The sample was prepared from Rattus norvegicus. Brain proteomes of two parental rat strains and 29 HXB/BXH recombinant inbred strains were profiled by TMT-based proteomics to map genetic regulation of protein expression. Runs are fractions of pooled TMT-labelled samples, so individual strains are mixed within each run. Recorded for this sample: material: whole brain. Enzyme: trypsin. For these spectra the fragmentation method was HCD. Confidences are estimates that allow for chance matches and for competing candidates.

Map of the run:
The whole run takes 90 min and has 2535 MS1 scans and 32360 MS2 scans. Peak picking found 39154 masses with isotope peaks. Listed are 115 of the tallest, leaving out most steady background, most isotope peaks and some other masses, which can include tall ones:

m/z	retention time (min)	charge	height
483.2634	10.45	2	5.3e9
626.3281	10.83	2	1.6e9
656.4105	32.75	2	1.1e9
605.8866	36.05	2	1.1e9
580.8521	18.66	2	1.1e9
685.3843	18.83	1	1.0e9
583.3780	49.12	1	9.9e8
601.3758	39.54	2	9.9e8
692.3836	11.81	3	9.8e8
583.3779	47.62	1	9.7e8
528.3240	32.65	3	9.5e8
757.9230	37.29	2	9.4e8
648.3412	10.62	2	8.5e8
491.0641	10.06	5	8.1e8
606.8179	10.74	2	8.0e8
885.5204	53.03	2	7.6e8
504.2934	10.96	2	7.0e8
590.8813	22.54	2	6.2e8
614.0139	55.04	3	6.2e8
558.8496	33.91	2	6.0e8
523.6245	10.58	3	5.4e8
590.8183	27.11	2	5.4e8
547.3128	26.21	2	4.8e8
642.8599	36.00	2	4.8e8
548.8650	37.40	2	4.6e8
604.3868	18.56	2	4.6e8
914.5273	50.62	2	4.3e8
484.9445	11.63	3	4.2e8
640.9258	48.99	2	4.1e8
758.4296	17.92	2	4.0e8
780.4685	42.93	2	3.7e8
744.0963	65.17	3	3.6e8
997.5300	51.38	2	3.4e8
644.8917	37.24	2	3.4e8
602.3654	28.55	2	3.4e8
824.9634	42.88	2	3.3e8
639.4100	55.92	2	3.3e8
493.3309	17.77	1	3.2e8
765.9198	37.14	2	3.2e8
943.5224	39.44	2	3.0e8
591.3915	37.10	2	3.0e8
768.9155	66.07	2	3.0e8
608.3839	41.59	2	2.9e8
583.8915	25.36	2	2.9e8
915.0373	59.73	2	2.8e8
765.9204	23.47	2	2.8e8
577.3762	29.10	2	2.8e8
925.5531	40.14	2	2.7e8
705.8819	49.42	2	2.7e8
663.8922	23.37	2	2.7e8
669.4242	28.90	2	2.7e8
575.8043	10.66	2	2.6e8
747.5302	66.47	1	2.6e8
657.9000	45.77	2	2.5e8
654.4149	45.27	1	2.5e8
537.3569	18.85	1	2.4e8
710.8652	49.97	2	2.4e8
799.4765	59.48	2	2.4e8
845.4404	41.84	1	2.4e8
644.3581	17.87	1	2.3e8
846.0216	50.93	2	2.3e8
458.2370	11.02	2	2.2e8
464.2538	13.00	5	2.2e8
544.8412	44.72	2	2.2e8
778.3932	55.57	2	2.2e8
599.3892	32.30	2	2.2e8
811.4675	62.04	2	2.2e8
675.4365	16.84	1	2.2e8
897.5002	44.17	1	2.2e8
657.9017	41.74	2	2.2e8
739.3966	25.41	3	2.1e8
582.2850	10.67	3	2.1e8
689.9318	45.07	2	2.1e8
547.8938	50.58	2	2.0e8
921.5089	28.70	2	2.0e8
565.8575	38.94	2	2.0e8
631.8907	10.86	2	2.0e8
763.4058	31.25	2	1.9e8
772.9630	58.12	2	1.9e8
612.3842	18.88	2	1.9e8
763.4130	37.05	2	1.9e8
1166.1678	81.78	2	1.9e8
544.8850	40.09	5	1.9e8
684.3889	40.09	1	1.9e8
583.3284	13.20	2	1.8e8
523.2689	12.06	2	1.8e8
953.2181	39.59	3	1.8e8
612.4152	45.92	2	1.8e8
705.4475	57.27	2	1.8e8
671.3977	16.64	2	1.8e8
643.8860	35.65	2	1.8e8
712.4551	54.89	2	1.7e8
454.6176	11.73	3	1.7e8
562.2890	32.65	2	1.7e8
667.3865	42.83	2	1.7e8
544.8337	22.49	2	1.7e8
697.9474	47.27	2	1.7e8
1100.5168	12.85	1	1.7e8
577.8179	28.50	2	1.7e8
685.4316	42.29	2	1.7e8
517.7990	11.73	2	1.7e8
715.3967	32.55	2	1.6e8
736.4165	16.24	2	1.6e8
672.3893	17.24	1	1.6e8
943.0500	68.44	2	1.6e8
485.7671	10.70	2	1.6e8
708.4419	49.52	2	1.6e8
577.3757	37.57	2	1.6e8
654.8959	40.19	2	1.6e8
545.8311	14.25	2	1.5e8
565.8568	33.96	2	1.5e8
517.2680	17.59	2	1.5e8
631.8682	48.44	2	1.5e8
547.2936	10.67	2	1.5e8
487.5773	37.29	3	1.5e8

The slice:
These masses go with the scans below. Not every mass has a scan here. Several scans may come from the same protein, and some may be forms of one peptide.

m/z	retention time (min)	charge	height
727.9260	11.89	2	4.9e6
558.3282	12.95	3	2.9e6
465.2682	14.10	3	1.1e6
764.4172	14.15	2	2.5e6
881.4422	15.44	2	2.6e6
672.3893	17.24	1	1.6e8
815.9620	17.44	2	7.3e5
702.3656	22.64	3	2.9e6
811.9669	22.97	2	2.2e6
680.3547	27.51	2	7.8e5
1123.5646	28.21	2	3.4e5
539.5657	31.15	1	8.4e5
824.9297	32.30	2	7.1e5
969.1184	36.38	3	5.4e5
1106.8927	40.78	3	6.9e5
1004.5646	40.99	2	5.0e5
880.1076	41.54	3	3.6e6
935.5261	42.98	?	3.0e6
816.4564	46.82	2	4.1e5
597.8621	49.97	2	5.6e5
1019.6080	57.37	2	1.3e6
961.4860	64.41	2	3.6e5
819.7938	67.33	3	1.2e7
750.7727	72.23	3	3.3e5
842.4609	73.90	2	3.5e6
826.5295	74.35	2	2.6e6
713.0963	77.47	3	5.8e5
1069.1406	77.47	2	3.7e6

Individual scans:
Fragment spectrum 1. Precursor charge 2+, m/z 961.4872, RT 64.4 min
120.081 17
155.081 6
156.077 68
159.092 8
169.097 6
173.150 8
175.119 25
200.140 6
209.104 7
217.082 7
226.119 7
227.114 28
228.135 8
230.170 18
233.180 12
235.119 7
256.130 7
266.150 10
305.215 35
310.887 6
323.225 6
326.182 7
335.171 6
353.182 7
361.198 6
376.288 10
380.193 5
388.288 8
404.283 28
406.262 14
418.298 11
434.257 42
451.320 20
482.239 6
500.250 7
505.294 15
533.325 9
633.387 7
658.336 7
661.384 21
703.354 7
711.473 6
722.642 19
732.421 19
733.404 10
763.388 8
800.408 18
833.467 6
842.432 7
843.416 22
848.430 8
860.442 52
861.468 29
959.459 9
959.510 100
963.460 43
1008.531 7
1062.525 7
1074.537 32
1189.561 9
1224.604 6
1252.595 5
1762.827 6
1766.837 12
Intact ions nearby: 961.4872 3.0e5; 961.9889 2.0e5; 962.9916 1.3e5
Fragment matches: 175.119 (y1); 361.198 (y2); 763.388 (y6); 860.442 (y7); 959.510 (y8); 1074.537 (y9); 1189.561 (y10); 434.257 (b1); 505.294 (b2); 733.404 (b4); 848.430 (b5); 963.460 (b6); 1062.525 (b7); 842.432 (y7-H2O); 843.416 (y7-NH3); 406.262 (a1); 169.097 (internal PA); 256.130 (internal PAS); 266.150 (internal PPA); 353.182 (internal PPAS); 500.250 (internal PPASF); 120.081 (imm(F)); 159.092 (imm(W)); 305.215 (whole tag)
Rank 1: [+304.2071]-EALDDDVPPASFWR
Assignment confidence: very high

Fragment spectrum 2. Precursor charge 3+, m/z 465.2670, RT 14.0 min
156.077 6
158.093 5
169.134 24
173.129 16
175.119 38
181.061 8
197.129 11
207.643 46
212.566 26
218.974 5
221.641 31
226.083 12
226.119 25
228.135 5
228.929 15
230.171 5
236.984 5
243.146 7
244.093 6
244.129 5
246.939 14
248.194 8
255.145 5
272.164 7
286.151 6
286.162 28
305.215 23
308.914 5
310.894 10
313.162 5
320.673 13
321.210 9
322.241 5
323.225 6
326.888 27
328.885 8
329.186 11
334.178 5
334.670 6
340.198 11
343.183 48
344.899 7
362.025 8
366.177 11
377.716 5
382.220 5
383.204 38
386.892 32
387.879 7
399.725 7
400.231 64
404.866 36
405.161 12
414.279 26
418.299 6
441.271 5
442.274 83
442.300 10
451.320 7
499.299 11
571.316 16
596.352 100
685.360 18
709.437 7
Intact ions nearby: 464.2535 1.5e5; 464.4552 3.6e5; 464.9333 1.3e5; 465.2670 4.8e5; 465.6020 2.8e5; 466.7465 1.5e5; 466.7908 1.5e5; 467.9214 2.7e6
Fragment matches: 175.119 (y1); 685.360 (y6); 343.183 (y6++); 399.725 (y7++); 442.274 (b1); 221.641 (b1++); 499.299 (b2); 596.352 (b3); 709.437 (b4); 158.093 (y1-NH3); 286.151 (y2-NH3); 334.178 (y6-H2O++); 334.670 (y6-NH3++); 414.279 (a1); 305.215 (whole tag)
Rank 1: [+304.2071]-HGPLDPVAQR
Assignment confidence: moderate

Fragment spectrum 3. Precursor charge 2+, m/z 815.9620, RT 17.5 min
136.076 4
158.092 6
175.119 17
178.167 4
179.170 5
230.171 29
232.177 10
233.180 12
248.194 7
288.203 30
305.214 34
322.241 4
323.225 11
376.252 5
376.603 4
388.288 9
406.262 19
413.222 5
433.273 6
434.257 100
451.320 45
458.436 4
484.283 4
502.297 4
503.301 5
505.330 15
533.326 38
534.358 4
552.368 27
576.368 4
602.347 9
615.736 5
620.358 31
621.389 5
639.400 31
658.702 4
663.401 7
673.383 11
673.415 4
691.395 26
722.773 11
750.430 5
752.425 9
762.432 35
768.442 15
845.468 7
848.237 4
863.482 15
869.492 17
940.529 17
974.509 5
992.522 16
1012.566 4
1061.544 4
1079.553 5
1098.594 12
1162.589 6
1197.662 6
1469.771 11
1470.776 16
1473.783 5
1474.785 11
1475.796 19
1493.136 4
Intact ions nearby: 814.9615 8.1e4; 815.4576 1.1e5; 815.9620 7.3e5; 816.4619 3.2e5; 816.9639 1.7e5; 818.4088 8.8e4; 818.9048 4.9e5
Fragment matches: 451.320 (y1); 552.368 (y2); 639.400 (y3); 768.442 (y4); 869.492 (y5); 940.529 (y6); 1098.594 (y8); 1197.662 (y9); 434.257 (b1); 533.326 (b2); 620.358 (b3); 691.395 (b4); 762.432 (b5); 863.482 (b6); 992.522 (b7); 1079.553 (b8); 534.358 (y2-H2O); 621.389 (y3-H2O); 750.430 (y4-H2O); 602.347 (b3-H2O); 673.383 (b4-H2O); 845.468 (b6-H2O); 974.509 (b7-H2O); 1061.544 (b8-H2O); 1162.589 (b9-H2O); 406.262 (a1); 505.330 (a2); 663.401 (a4); 305.214 (whole tag)
Rank 1: [+304.2071]-EVSAATESTK[+304.2071]
Assignment confidence: very high

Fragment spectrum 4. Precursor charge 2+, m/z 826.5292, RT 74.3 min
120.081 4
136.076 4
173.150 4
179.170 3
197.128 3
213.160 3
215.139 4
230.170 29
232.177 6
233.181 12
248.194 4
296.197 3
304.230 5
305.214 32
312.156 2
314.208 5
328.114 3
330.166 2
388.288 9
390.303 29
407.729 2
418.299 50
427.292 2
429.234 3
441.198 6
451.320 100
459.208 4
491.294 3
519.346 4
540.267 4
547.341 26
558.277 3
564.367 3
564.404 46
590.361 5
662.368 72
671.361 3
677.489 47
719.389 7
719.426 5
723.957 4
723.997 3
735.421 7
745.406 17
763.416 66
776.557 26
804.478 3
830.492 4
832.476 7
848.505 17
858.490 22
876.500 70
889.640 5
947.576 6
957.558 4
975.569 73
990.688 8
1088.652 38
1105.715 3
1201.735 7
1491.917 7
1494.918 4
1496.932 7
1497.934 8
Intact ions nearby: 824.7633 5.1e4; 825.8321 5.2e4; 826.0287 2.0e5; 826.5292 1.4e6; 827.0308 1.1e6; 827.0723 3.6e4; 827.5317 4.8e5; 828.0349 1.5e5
Fragment matches: 451.320 (y1); 564.404 (y2); 677.489 (y3); 776.557 (y4); 889.640 (y5); 990.688 (y6); 1105.715 (y7); 418.299 (b1); 547.341 (b2); 662.368 (b3); 763.416 (b4); 876.500 (b5); 975.569 (b6); 1088.652 (b7); 1201.735 (b8); 745.406 (b4-H2O); 858.490 (b5-H2O); 957.558 (b6-H2O); 390.303 (a1); 519.346 (a2); 735.421 (a4); 848.505 (a5); 947.576 (a6); 197.128 (internal TI-H2O); 213.160 (internal IV); 215.139 (internal TI); 296.197 (internal TIV-H2O); 312.156 (internal DTI-H2O); 314.208 (internal TIV); 330.166 (internal DTI); 427.292 (internal TIVL); 429.234 (internal DTIV); 459.208 (internal EDTI); 305.214 (whole tag)
Rank 1: [+304.2071]-LEDTIVLIK[+304.2071]
Assignment confidence: very high

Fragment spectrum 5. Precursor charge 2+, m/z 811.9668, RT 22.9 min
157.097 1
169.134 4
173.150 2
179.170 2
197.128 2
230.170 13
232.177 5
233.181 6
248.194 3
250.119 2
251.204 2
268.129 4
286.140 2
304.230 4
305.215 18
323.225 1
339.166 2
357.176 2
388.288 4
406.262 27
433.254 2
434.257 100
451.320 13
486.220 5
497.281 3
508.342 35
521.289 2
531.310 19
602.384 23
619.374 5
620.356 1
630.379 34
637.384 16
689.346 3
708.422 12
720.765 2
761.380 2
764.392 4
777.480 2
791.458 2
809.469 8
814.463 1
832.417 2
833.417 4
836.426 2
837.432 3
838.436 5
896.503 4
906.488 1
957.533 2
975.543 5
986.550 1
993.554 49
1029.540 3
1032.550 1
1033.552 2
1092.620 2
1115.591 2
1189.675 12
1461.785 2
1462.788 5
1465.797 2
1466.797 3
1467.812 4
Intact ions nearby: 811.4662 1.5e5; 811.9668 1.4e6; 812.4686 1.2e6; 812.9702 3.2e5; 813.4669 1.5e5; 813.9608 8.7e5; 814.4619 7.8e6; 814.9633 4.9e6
Fragment matches: 451.320 (y1); 508.342 (y2); 637.384 (y3); 708.422 (y4); 809.469 (y5); 896.503 (y6); 993.554 (y7); 497.281 (y7++); 1092.620 (y8); 1189.675 (y9); 434.257 (b1); 531.310 (b2); 630.379 (b3); 814.463 (b5); 986.550 (b7); 1115.591 (b8); 619.374 (y3-H2O); 620.356 (y3-NH3); 791.458 (y5-H2O); 975.543 (y7-H2O); 406.262 (a1); 602.384 (a3); 169.134 (internal PV-CO); 197.128 (internal PV); 268.129 (internal PST-H2O); 286.140 (internal PST); 357.176 (internal PSTA); 486.220 (internal PSTAE); 305.215 (whole tag)
Rank 1: [+304.2071]-EPVPSTAEGK[+304.2071]
Assignment confidence: very high

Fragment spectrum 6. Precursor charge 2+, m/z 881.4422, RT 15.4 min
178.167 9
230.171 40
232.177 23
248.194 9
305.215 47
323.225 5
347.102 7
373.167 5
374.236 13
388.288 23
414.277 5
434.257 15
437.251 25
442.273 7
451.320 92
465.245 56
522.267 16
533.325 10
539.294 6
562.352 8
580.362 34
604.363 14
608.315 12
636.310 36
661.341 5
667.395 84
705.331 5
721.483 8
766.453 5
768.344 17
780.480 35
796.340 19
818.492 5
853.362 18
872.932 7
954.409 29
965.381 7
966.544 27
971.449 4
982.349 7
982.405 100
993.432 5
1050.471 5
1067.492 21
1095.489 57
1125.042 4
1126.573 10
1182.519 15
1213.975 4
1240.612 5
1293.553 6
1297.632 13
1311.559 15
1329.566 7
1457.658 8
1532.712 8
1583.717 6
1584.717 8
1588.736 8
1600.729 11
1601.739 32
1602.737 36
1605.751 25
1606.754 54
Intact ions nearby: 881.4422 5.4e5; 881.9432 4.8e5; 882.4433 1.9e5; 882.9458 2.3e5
Fragment matches: 451.320 (y1); 580.362 (y2); 667.395 (y3); 780.480 (y4); 966.544 (y6); 1126.573 (y7); 1240.612 (y8); 1297.632 (y9); 465.245 (b1); 522.267 (b2); 636.310 (b3); 796.340 (b4); 853.362 (b5); 982.405 (b6); 1095.489 (b7); 1182.519 (b8); 1311.559 (b9); 562.352 (y2-H2O); 965.381 (b6-NH3); 1293.553 (b9-H2O); 437.251 (a1); 608.315 (a3); 768.344 (a4); 954.409 (a6); 1067.492 (a7); 872.932 (precursor-NH3++); 347.102 (internal C[+57.0215]GE); 305.215 (whole tag)
Rank 1: [+304.2071]-C[+57.0215]GNC[+57.0215]GEISEK[+304.2071]
Assignment confidence: very high

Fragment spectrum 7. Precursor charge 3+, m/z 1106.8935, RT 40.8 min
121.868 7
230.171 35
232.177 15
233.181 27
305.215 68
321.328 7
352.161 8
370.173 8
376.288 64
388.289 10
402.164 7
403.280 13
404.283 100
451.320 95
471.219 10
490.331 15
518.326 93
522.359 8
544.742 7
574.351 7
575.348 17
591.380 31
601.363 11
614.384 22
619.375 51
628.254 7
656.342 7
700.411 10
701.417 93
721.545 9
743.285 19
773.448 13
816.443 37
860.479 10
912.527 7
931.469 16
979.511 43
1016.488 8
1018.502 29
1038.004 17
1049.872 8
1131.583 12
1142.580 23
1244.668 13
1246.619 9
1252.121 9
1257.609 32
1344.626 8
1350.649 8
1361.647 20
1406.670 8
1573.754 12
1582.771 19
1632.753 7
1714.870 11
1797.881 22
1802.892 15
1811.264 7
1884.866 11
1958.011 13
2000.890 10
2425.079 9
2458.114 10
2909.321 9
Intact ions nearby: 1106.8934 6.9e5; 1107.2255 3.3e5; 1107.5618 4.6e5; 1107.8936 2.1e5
Fragment matches: 451.320 (y1); 614.384 (y2); 701.417 (y3); 816.443 (y4); 931.469 (y5); 1018.502 (y6); 1131.583 (y7); 1244.668 (y8); 1714.870 (y13); 1958.011 (y15); 979.511 (y15++); 1350.649 (y22++); 404.283 (b1); 518.326 (b2); 619.375 (b3); 773.448 (b5); 860.479 (b6); 1246.619 (b9); 1361.647 (b10); 1038.004 (b17++); 1252.121 (b21++); 601.363 (b3-H2O); 1344.626 (b10-NH3); 1142.580 (b19-NH3++); 376.288 (a1); 490.331 (a2); 591.380 (a3); 370.173 (internal NTPG); 402.164 (internal GSQE); 471.219 (internal PSSAQ); 628.254 (internal PGSQEE); 305.215 (whole tag)
Rank 1: [+304.2071]-VNTPGSQEEDSRPSSAQLLSDDSYK[+304.2071]
Assignment confidence: very high

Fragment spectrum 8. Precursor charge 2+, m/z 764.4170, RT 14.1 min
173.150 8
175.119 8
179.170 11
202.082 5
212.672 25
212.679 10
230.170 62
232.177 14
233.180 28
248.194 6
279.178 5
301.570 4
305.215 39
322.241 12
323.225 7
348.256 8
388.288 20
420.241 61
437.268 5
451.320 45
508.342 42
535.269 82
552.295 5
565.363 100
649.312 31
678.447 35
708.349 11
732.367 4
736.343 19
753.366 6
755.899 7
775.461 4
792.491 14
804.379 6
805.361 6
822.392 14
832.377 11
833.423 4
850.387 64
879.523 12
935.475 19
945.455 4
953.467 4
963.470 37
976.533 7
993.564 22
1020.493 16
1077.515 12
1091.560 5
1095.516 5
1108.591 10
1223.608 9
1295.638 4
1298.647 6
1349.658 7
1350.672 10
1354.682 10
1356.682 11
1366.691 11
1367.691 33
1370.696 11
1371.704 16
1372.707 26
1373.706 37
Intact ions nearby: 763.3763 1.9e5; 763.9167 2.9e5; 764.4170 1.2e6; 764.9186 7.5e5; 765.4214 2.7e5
Fragment matches: 451.320 (y1); 508.342 (y2); 565.363 (y3); 678.447 (y4); 792.491 (y5); 879.523 (y6); 993.564 (y7); 1108.591 (y8); 420.241 (b1); 535.269 (b2); 649.312 (b3); 736.343 (b4); 850.387 (b5); 963.470 (b6); 1020.493 (b7); 1077.515 (b8); 775.461 (y5-NH3); 976.533 (y7-NH3); 1091.560 (y8-NH3); 832.377 (b5-H2O); 945.455 (b6-H2O); 708.349 (a4); 822.392 (a5); 935.475 (a6); 755.899 (precursor-NH3++); 202.082 (internal NS); 305.215 (whole tag)
Rank 1: [+304.2071]-DDNSNLGGK[+304.2071]
Assignment confidence: very high

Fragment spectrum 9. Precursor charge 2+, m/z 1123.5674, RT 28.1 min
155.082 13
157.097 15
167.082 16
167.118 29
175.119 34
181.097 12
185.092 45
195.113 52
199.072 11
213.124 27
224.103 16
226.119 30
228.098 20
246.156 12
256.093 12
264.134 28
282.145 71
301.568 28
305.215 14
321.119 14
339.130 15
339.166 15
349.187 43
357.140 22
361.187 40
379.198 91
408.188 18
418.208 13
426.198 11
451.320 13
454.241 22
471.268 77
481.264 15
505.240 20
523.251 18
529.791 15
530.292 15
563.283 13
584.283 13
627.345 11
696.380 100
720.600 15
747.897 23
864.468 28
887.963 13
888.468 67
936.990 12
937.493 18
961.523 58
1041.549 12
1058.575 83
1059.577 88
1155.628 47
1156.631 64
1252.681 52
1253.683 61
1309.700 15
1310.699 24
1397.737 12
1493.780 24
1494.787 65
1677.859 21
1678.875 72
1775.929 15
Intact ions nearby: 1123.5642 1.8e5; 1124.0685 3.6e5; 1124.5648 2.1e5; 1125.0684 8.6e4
Fragment matches: 175.119 (y1); 246.156 (y2); 471.268 (y4); 696.380 (y6); 864.468 (y8); 961.523 (y9); 1058.575 (y10); 1155.628 (y11); 1252.681 (y12); 1309.700 (y13); 1493.780 (y15); 1677.859 (y17); 887.963 (y18++); 454.241 (y4-NH3); 1041.549 (y10-NH3); 199.072 (b2-H2O); 256.093 (b3-H2O); 357.140 (b4-H2O); 264.134 (internal PPS-H2O); 282.145 (internal PPS); 339.166 (internal PSGP); 349.187 (internal GPPP); 379.198 (internal PPPS); 426.198 (internal PSPSG); 523.251 (internal PPSPSG); 563.283 (internal PPPSPS); 1059.577 (y10 M+1); 1156.631 (y11 M+1); 1253.683 (y12 M+1); 1310.699 (y13 M+1)
Rank 1: [+42.0106]-SSGTPPPSPSGPPPPPAPQPQAR
Assignment confidence: very high

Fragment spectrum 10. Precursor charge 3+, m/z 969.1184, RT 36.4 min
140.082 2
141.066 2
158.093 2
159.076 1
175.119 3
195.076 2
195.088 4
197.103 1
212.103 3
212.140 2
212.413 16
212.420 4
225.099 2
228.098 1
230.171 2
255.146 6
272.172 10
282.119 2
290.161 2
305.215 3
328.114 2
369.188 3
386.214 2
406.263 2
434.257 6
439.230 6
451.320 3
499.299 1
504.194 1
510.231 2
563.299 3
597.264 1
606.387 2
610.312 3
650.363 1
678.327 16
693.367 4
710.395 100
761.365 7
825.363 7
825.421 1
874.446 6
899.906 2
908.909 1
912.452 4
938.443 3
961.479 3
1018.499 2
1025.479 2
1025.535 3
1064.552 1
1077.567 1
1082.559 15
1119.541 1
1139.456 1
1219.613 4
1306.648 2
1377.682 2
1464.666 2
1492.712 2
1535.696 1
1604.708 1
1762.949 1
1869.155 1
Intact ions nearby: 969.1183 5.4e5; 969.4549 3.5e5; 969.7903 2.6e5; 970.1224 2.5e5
Fragment matches: 175.119 (y1); 272.172 (y2); 386.214 (y3); 499.299 (y4); 710.395 (y6); 825.421 (y7); 912.452 (y8); 1025.535 (y9); 1082.559 (y10); 1219.613 (y11); 610.312 (y11++); 1306.648 (y12); 1377.682 (y13); 1492.712 (y14); 434.257 (b1); 563.299 (b2); 678.327 (b3); 825.363 (b4); 938.443 (b5); 1025.479 (b6); 158.093 (y1-NH3); 255.146 (y2-NH3); 369.188 (y3-NH3); 693.367 (y6-NH3); 1064.552 (y10-H2O); 761.365 (b4-CH4SO); 874.446 (b5-CH4SO); 961.479 (b6-CH4SO); 1018.499 (b7-CH4SO); 1464.666 (b11-CH4SO); 1535.696 (b12-CH4SO); 406.263 (a1); 141.066 (internal GT-H2O); 159.076 (internal GT); 195.088 (internal HG); 197.103 (internal SH-CO); 212.103 (internal PN); 225.099 (internal SH); 282.119 (internal SHG); 439.230 (internal PNLN); 305.215 (whole tag)
Rank 1: [+304.2071]-EEDM[+15.9949]LSGTETDASHGLSDPNLNPR
Assignment confidence: very high

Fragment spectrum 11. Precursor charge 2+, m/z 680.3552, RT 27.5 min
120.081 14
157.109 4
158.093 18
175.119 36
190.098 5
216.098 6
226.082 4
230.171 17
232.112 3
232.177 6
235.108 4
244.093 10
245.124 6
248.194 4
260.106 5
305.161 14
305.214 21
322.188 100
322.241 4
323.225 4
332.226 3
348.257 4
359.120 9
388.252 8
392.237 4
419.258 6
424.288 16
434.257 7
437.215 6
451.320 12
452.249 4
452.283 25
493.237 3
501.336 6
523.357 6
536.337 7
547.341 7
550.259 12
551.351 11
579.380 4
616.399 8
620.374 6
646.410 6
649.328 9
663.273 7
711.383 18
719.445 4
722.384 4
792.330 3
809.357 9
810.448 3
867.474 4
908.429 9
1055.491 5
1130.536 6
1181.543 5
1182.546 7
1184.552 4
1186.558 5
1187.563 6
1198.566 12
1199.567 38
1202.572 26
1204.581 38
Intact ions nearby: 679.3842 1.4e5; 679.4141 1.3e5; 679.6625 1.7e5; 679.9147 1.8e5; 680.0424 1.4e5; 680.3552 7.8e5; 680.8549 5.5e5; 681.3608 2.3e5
Fragment matches: 175.119 (y1); 493.237 (y5); 550.259 (y6); 649.328 (y7); 809.357 (y8); 908.429 (y9); 452.283 (b1); 551.351 (b2); 711.383 (b3); 810.448 (b4); 867.474 (b5); 157.109 (y1-H2O); 158.093 (y1-NH3); 245.124 (y2-NH3); 792.330 (y8-NH3); 424.288 (a1); 523.357 (a2); 120.081 (imm(F)); 305.214 (whole tag)
Rank 1: [+304.2071]-FVC[+57.0215]VGGSSSR
Assignment confidence: very high

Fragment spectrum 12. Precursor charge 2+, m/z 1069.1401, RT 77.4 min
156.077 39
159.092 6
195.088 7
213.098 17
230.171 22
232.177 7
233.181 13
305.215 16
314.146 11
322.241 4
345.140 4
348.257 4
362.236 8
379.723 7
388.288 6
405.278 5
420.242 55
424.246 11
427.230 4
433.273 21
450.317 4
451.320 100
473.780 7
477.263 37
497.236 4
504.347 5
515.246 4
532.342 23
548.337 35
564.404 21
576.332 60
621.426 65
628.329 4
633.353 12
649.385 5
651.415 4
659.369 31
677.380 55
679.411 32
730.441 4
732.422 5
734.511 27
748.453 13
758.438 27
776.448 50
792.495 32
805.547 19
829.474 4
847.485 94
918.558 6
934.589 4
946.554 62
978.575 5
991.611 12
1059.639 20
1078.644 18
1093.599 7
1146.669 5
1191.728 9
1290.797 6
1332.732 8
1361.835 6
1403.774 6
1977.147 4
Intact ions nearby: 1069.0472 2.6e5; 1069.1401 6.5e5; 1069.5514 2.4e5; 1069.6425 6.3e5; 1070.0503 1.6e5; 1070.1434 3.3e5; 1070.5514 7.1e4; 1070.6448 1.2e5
Fragment matches: 451.320 (y1); 564.404 (y2); 621.426 (y3); 734.511 (y4); 805.547 (y5); 934.589 (y6); 991.611 (y7); 1078.644 (y8); 1191.728 (y9); 1290.797 (y10); 1361.835 (y11); 420.242 (b1); 477.263 (b2); 576.332 (b3); 677.380 (b4); 776.448 (b5); 847.485 (b6); 946.554 (b7); 1059.639 (b8); 1146.669 (b9); 1332.732 (b11); 1403.774 (b12); 659.369 (b4-H2O); 758.438 (b5-H2O); 829.474 (b6-H2O); 548.337 (a3); 649.385 (a4); 748.453 (a5); 918.558 (a7); 345.140 (internal SGEA); 305.215 (whole tag)
Rank 1: [+304.2071]-DGVTVAVISGEALGIK[+304.2071]
Assignment confidence: very high

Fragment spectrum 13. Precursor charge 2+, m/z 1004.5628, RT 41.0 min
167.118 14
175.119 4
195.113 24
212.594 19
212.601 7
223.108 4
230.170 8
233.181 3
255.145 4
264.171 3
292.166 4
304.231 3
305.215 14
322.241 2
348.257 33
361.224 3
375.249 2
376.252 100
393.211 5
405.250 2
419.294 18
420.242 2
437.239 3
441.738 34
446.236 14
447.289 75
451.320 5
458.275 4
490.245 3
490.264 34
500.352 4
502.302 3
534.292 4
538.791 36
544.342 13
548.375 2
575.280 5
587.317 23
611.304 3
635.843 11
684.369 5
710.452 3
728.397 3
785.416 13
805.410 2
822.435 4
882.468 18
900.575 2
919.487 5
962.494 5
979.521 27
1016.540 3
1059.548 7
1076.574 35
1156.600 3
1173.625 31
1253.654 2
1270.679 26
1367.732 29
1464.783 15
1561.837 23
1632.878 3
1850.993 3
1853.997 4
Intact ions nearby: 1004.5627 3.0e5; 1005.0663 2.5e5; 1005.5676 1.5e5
Fragment matches: 175.119 (y1); 446.236 (y4); 575.280 (y5); 785.416 (y7); 882.468 (y8); 441.738 (y8++); 979.521 (y9); 490.264 (y9++); 1076.574 (y10); 538.791 (y10++); 1173.625 (y11); 587.317 (y11++); 1270.679 (y12); 635.843 (y12++); 1367.732 (y13); 684.369 (y13++); 1464.783 (y14); 1561.837 (y15); 1632.878 (y16); 376.252 (b1); 447.289 (b2); 544.342 (b3); 255.145 (y2-NH3); 962.494 (y9-NH3); 1059.548 (y10-NH3); 1156.600 (y11-NH3); 1253.654 (y12-NH3); 348.257 (a1); 419.294 (a2); 167.118 (internal PP-CO); 195.113 (internal PP); 292.166 (internal PPP); 405.250 (internal PPPL); 437.239 (internal PPLE); 502.302 (internal PPPPL); 534.292 (internal PPPLE); 611.304 (internal PPLESS); 305.215 (whole tag)
Rank 1: [+304.2071]-AAPPPPPPPPPLESSPR
Assignment confidence: very high

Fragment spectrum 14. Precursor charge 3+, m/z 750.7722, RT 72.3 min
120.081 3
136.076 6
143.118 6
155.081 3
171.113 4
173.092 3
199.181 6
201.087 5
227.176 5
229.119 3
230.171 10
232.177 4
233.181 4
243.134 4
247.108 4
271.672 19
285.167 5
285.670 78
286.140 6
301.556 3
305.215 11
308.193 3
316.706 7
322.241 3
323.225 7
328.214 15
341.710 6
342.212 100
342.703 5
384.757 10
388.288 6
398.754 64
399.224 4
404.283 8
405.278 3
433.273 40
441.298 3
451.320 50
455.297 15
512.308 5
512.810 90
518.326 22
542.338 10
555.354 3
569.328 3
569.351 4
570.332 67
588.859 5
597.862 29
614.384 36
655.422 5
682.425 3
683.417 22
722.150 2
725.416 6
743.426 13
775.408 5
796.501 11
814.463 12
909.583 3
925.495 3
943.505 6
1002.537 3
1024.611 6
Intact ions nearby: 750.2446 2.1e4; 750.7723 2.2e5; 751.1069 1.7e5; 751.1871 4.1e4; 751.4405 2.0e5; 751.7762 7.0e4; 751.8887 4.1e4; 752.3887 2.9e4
Fragment matches: 451.320 (y1); 614.384 (y2); 743.426 (y3); 814.463 (y4); 943.505 (y5); 433.273 (b1); 570.332 (b2); 285.670 (b2++); 683.417 (b3); 342.212 (b3++); 796.501 (b4); 398.754 (b4++); 909.583 (b5); 455.297 (b5++); 1024.611 (b6); 512.810 (b6++); 569.351 (b7++); 597.862 (b8++); 725.416 (y3-H2O); 399.224 (y4-NH3++); 925.495 (y5-H2O); 588.859 (b8-H2O++); 405.278 (a1); 542.338 (a2); 655.422 (a3); 143.118 (internal LG-CO); 171.113 (internal LG); 173.092 (internal EA-CO); 199.181 (internal LL-CO); 201.087 (internal EA); 227.176 (internal LL); 229.119 (internal LD); 243.134 (internal LE); 286.140 (internal DLG); 136.076 (imm(Y)); 305.215 (whole tag)
Rank 1: [+304.2071]-QHLLLDLGLEAEYK[+304.2071]
Assignment confidence: very high

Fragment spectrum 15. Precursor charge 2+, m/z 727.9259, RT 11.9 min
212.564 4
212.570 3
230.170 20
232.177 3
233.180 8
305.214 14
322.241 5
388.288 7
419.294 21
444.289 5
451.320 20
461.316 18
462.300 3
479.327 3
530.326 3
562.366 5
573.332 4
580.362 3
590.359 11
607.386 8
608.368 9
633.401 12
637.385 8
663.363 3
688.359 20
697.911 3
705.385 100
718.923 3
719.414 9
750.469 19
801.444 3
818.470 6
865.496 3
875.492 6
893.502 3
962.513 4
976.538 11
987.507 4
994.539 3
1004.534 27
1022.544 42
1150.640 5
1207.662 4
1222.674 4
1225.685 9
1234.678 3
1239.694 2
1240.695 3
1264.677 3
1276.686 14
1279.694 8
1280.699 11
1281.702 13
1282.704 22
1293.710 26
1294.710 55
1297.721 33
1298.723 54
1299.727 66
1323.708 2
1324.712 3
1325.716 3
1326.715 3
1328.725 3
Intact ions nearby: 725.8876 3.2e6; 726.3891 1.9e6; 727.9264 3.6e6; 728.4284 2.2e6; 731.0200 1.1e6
Fragment matches: 451.320 (y1); 580.362 (y2); 637.385 (y3); 750.469 (y4); 865.496 (y5); 994.539 (y6); 461.316 (b1); 590.359 (b2); 705.385 (b3); 818.470 (b4); 875.492 (b5); 1004.534 (b6); 573.332 (b2-NH3); 688.359 (b3-NH3); 801.444 (b4-NH3); 987.507 (b6-NH3); 562.366 (a2); 976.538 (a6); 718.923 (precursor-H2O++); 719.414 (precursor-NH3++); 305.214 (whole tag)
Rank 1: [+304.2071]-REDLGEK[+304.2071]
Assignment confidence: very high

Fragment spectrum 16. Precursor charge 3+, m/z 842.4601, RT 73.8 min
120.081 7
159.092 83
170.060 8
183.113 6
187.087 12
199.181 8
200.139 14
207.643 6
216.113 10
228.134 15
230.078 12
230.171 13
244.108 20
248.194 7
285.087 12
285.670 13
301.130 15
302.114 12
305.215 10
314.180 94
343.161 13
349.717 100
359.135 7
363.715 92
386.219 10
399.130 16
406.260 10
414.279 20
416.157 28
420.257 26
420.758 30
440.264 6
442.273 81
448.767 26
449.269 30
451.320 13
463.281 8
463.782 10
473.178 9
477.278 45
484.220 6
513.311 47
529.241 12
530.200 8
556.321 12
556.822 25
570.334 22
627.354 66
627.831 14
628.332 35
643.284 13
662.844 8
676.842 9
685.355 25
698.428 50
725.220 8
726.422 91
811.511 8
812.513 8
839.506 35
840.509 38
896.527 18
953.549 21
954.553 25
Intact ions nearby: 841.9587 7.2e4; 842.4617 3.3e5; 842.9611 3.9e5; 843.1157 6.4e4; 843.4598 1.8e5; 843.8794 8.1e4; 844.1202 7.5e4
Fragment matches: none
Rank 1: none found

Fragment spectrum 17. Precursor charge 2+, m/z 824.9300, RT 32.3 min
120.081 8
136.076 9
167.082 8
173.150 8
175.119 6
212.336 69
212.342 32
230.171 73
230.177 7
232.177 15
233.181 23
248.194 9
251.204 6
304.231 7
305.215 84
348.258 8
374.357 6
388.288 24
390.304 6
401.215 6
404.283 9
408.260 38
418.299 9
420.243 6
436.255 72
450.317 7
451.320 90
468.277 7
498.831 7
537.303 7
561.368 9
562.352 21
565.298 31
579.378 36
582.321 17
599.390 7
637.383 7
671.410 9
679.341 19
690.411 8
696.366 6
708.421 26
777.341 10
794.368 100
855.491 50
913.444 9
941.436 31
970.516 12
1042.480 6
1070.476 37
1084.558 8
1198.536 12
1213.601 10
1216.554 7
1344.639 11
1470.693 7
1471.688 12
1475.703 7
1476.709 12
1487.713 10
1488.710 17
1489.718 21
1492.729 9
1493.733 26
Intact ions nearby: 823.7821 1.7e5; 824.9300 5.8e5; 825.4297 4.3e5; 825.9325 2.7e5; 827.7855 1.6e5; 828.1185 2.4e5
Fragment matches: 451.320 (y1); 579.378 (y2); 708.421 (y3); 855.491 (y4); 970.516 (y5); 1084.558 (y6); 1213.601 (y7); 436.255 (b1); 565.298 (b2); 679.341 (b3); 794.368 (b4); 941.436 (b5); 1070.476 (b6); 1198.536 (b7); 561.368 (y2-H2O); 562.352 (y2-NH3); 690.411 (y3-H2O); 777.341 (b4-NH3); 408.260 (a1); 537.303 (a2); 913.444 (a5); 1042.480 (a6); 120.081 (imm(F)); 305.215 (whole tag)
Rank 1: [+304.2071]-MENDFEQK[+304.2071]
Assignment confidence: very high

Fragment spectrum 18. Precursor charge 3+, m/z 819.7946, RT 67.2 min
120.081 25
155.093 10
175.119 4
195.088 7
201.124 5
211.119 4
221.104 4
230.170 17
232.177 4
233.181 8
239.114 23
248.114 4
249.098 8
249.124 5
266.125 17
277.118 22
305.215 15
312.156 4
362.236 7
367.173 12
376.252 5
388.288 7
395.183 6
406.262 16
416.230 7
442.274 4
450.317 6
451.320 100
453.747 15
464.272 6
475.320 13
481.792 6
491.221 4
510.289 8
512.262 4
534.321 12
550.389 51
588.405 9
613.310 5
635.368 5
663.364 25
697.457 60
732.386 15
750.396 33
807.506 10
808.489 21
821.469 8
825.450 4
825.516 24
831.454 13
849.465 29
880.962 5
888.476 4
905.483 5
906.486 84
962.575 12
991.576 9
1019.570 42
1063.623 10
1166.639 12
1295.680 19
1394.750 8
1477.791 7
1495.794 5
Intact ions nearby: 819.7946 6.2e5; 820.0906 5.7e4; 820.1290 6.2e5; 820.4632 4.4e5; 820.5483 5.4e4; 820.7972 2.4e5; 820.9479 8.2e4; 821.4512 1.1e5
Fragment matches: 451.320 (y1); 550.389 (y2); 697.457 (y3); 825.516 (y4); 962.575 (y5); 481.792 (y5++); 1063.623 (y6); 406.262 (b1); 534.321 (b2); 663.364 (b3); 750.396 (b4); 849.465 (b5); 906.486 (b6); 1019.570 (b7); 1166.639 (b8); 1295.680 (b9); 1394.750 (b10); 1495.794 (b11); 880.962 (b13++); 807.506 (y4-H2O); 808.489 (y4-NH3); 732.386 (b4-H2O); 831.454 (b5-H2O); 888.476 (b6-H2O); 1477.791 (b11-H2O); 635.368 (a3); 821.469 (a5); 991.576 (a7); 201.124 (internal VT); 211.119 (internal TH-CO); 221.104 (internal TH-H2O); 239.114 (internal TH); 249.124 (internal FE-CO); 266.125 (internal HQ); 277.118 (internal FE); 367.173 (internal THQ); 512.262 (internal HQFV); 120.081 (imm(F)); 305.215 (whole tag)
Rank 1: [+304.2071]-TQESVGIFEVTHQFVK[+304.2071]
Assignment confidence: very high

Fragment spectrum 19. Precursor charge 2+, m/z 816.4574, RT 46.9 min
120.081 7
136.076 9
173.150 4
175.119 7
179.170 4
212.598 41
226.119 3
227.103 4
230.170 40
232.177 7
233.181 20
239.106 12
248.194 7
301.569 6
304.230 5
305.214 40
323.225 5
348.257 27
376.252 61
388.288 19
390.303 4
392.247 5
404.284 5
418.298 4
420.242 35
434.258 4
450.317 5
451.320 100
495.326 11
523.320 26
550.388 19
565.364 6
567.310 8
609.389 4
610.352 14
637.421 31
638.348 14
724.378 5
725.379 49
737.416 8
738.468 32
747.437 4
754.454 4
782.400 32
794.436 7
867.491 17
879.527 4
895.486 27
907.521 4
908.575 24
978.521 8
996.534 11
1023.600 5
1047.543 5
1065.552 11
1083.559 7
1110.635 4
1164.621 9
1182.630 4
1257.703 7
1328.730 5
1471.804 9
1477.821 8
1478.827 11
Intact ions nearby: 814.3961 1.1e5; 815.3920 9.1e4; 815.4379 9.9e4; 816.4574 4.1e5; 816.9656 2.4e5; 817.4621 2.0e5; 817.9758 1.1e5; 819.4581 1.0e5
Fragment matches: 451.320 (y1); 565.364 (y2); 420.242 (b1); 567.310 (b2); 638.348 (b3); 737.416 (b4); 794.436 (b5); 907.521 (b6); 392.247 (a1); 610.352 (a3); 879.527 (a6); 120.081 (imm(F)); 305.214 (whole tag)
Rank 1: [+304.2071]-DFAVGIC[+57.0215]NK[+304.2071]
Assignment confidence: high

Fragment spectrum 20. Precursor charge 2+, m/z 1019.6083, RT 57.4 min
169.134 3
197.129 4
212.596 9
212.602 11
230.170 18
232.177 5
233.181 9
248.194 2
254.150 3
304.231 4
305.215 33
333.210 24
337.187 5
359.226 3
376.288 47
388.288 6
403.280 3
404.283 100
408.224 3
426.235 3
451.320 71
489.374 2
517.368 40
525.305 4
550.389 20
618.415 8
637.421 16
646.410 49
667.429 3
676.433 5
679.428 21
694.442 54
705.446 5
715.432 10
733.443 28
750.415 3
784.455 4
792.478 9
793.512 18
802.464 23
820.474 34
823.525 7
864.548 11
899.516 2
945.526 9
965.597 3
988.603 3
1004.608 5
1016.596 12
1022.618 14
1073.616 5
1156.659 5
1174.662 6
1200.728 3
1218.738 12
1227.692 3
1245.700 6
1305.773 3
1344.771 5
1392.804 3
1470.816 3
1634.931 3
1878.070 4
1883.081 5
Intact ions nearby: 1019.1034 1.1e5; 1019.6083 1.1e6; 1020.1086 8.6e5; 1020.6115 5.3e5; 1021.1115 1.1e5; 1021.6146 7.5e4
Fragment matches: 451.320 (y1); 550.389 (y2); 637.421 (y3); 694.442 (y4); 793.512 (y5); 864.548 (y6); 965.597 (y7); 1022.618 (y8); 1218.738 (y10); 1305.773 (y11); 1392.804 (y12); 1634.931 (y14); 404.283 (b1); 517.368 (b2); 646.410 (b3); 733.443 (b4); 820.474 (b5); 1016.596 (b7); 1073.616 (b8); 1174.662 (b9); 1245.700 (b10); 1344.771 (b11); 676.433 (y4-H2O); 1004.608 (y8-H2O); 1200.728 (y10-H2O); 715.432 (b4-H2O); 802.464 (b5-H2O); 899.516 (b6-H2O); 1156.659 (b9-H2O); 1227.692 (b10-H2O); 1470.816 (b13-H2O); 376.288 (a1); 489.374 (a2); 618.415 (a3); 705.446 (a4); 792.478 (a5); 988.603 (a7); 169.134 (internal PV-CO); 197.129 (internal PV); 254.150 (internal PVG); 426.235 (internal PVGTA); 525.305 (internal PVGTAV); 305.215 (whole tag)
Rank 1: [+304.2071]-VLESSPVGTAVGSVK[+304.2071]
Assignment confidence: very high

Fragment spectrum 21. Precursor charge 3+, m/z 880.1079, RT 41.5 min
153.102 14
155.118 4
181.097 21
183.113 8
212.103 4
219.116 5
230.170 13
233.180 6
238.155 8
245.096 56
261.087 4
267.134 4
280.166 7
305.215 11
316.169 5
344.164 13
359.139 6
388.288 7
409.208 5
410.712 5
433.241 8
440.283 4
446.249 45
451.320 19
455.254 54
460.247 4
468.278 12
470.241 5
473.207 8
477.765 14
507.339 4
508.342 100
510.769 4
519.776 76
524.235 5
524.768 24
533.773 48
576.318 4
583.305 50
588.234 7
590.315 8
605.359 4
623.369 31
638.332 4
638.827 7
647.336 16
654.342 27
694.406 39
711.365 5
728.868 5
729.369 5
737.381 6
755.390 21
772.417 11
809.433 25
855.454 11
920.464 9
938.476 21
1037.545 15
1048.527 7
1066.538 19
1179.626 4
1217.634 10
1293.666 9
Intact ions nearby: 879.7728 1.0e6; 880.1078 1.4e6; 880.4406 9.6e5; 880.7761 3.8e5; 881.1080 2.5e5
Fragment matches: 451.320 (y1); 508.342 (y2); 623.369 (y3); 694.406 (y4); 809.433 (y5); 938.476 (y6); 1037.545 (y7); 468.278 (b1); 583.305 (b2); 654.342 (b3); 755.390 (b4); 605.359 (y3-H2O); 920.464 (y6-H2O); 1217.634 (y9-CH4SO); 737.381 (b4-H2O); 1066.538 (b7-CH4SO); 1179.626 (b8-CH4SO); 1293.666 (b9-CH4SO); 440.283 (a1); 344.164 (internal PM[+15.9949]V); 359.139 (internal NPM[+15.9949]); 473.207 (internal PM[+15.9949]VE); 588.234 (internal PM[+15.9949]VED); 305.215 (whole tag)
Rank 1: [+304.2071]-YDATM[+15.9949]VEINPM[+15.9949]VEDADGK[+304.2071]
Assignment confidence: high

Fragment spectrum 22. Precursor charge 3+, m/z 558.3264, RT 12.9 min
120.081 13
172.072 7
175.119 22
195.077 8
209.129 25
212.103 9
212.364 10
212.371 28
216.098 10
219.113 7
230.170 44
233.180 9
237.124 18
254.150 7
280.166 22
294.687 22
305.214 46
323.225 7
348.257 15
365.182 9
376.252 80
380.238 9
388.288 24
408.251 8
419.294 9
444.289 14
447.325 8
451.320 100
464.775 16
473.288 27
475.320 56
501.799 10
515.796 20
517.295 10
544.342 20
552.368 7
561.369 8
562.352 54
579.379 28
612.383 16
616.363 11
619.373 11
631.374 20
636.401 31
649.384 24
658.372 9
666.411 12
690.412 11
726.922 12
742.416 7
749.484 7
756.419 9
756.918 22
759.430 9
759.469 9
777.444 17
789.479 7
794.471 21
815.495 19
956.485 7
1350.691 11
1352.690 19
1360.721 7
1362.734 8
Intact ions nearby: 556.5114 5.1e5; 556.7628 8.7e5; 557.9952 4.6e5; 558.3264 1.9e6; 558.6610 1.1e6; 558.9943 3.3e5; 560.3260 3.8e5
Fragment matches: 451.320 (y1); 579.379 (y2); 636.401 (y3); 749.484 (y4); 376.252 (b1); 475.320 (b2); 562.352 (b3); 649.384 (b4); 777.444 (b5); 561.369 (y2-H2O); 619.373 (y3-NH3); 544.342 (b3-H2O); 631.374 (b4-H2O); 759.430 (b5-H2O); 348.257 (a1); 447.325 (a2); 216.098 (internal SQ); 305.214 (whole tag)
Rank 1: [+304.2071]-AVSSQM[+15.9949]IGQK[+304.2071]
Assignment confidence: very high

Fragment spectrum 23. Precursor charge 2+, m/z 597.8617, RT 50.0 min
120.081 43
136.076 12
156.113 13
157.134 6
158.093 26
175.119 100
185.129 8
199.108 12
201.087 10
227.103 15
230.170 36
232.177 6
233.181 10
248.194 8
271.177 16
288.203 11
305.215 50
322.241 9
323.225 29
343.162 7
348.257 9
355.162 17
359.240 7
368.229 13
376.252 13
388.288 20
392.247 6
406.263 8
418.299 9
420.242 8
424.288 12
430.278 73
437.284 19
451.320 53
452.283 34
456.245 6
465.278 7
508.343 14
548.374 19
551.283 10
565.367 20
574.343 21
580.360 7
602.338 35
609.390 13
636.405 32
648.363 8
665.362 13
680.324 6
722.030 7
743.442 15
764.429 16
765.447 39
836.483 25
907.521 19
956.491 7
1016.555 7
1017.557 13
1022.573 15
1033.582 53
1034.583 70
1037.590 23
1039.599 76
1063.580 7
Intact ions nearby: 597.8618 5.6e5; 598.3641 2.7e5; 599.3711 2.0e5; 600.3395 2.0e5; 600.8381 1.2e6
Fragment matches: 175.119 (y1); 288.203 (y2); 359.240 (y3); 430.278 (y4); 743.442 (y7); 452.283 (b1); 565.367 (b2); 636.405 (b3); 765.447 (b4); 836.483 (b5); 907.521 (b6); 158.093 (y1-NH3); 271.177 (y2-NH3); 424.288 (a1); 343.162 (internal AEAA); 120.081 (imm(F)); 305.215 (whole tag)
Rank 1: [+304.2071]-FLAEAAIR
Assignment confidence: high

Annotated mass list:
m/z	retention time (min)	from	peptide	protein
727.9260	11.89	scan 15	[+304.2071]-REDLGEK[+304.2071]	Sec31a
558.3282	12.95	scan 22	[+304.2071]-AVSSQM[+15.9949]IGQK[+304.2071]	Sucla2
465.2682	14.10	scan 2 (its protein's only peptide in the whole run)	[+304.2071]-HGPLDPVAQR (uncertain)	RCG26687 (A6HLV0), if the peptide is right (rests on one peptide)
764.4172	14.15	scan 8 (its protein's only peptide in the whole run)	[+304.2071]-DDNSNLGGK[+304.2071]	Scg3 (rests on one peptide)
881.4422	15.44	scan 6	[+304.2071]-C[+57.0215]GNC[+57.0215]GEISEK[+304.2071]	Czib
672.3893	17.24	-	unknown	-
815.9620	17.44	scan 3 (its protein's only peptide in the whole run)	[+304.2071]-EVSAATESTK[+304.2071]	Dgkq (rests on one peptide)
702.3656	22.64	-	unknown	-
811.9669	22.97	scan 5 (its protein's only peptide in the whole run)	[+304.2071]-EPVPSTAEGK[+304.2071]	Cavin2 (rests on one peptide)
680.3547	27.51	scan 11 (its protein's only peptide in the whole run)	[+304.2071]-FVC[+57.0215]VGGSSSR	Upp1 (rests on one peptide)
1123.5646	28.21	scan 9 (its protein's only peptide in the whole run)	[+42.0106]-SSGTPPPSPSGPPPPPAPQPQAR	Wfs1 (rests on one peptide)
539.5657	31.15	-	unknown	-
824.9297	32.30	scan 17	[+304.2071]-MENDFEQK[+304.2071]	Diaph1
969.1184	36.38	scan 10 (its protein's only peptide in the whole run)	[+304.2071]-EEDM[+15.9949]LSGTETDASHGLSDPNLNPR	Lrrc47 (rests on one peptide)
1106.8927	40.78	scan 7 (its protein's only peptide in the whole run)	[+304.2071]-VNTPGSQEEDSRPSSAQLLSDDSYK[+304.2071]	Ank3 (rests on one peptide)
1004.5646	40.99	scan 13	[+304.2071]-AAPPPPPPPPPLESSPR	Ubr4
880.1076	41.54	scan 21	[+304.2071]-YDATM[+15.9949]VEINPM[+15.9949]VEDADGK[+304.2071]	Sucla2
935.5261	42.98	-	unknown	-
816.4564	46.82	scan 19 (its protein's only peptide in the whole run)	[+304.2071]-DFAVGIC[+57.0215]NK[+304.2071]	Ints7 (rests on one peptide)
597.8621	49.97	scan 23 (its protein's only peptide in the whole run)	[+304.2071]-FLAEAAIR	Tmem63b (rests on one peptide)
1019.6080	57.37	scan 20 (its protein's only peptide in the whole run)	[+304.2071]-VLESSPVGTAVGSVK[+304.2071]	Cdh10 (rests on one peptide)
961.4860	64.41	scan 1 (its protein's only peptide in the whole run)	[+304.2071]-EALDDDVPPASFWR	Abcb1a (rests on one peptide)
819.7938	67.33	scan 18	[+304.2071]-TQESVGIFEVTHQFVK[+304.2071]	Czib
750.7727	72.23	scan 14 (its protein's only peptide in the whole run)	[+304.2071]-QHLLLDLGLEAEYK[+304.2071]	Xpnpep1 (rests on one peptide)
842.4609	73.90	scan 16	unknown	-
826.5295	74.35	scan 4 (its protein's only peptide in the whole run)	[+304.2071]-LEDTIVLIK[+304.2071]	Prmt3 (rests on one peptide)
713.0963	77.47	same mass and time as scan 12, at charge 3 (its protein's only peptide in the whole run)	[+304.2071]-DGVTVAVISGEALGIK[+304.2071]	Pir (rests on one peptide)
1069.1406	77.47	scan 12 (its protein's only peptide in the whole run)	[+304.2071]-DGVTVAVISGEALGIK[+304.2071]	Pir (rests on one peptide)

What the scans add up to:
- Scans 6 and 18: 2 peptides of CXXC motif containing zinc binding protein (Czib, Q498R7). These scans cover residues 33-42 and 144-159 of its 160 residues.
- Scans 21 and 22: 2 peptides of Succinate--CoA ligase [ADP-forming] subunit beta, mitochondrial (Sucla2, F1LM47). These scans cover residues 115-124 and 235-252 of its 448 residues.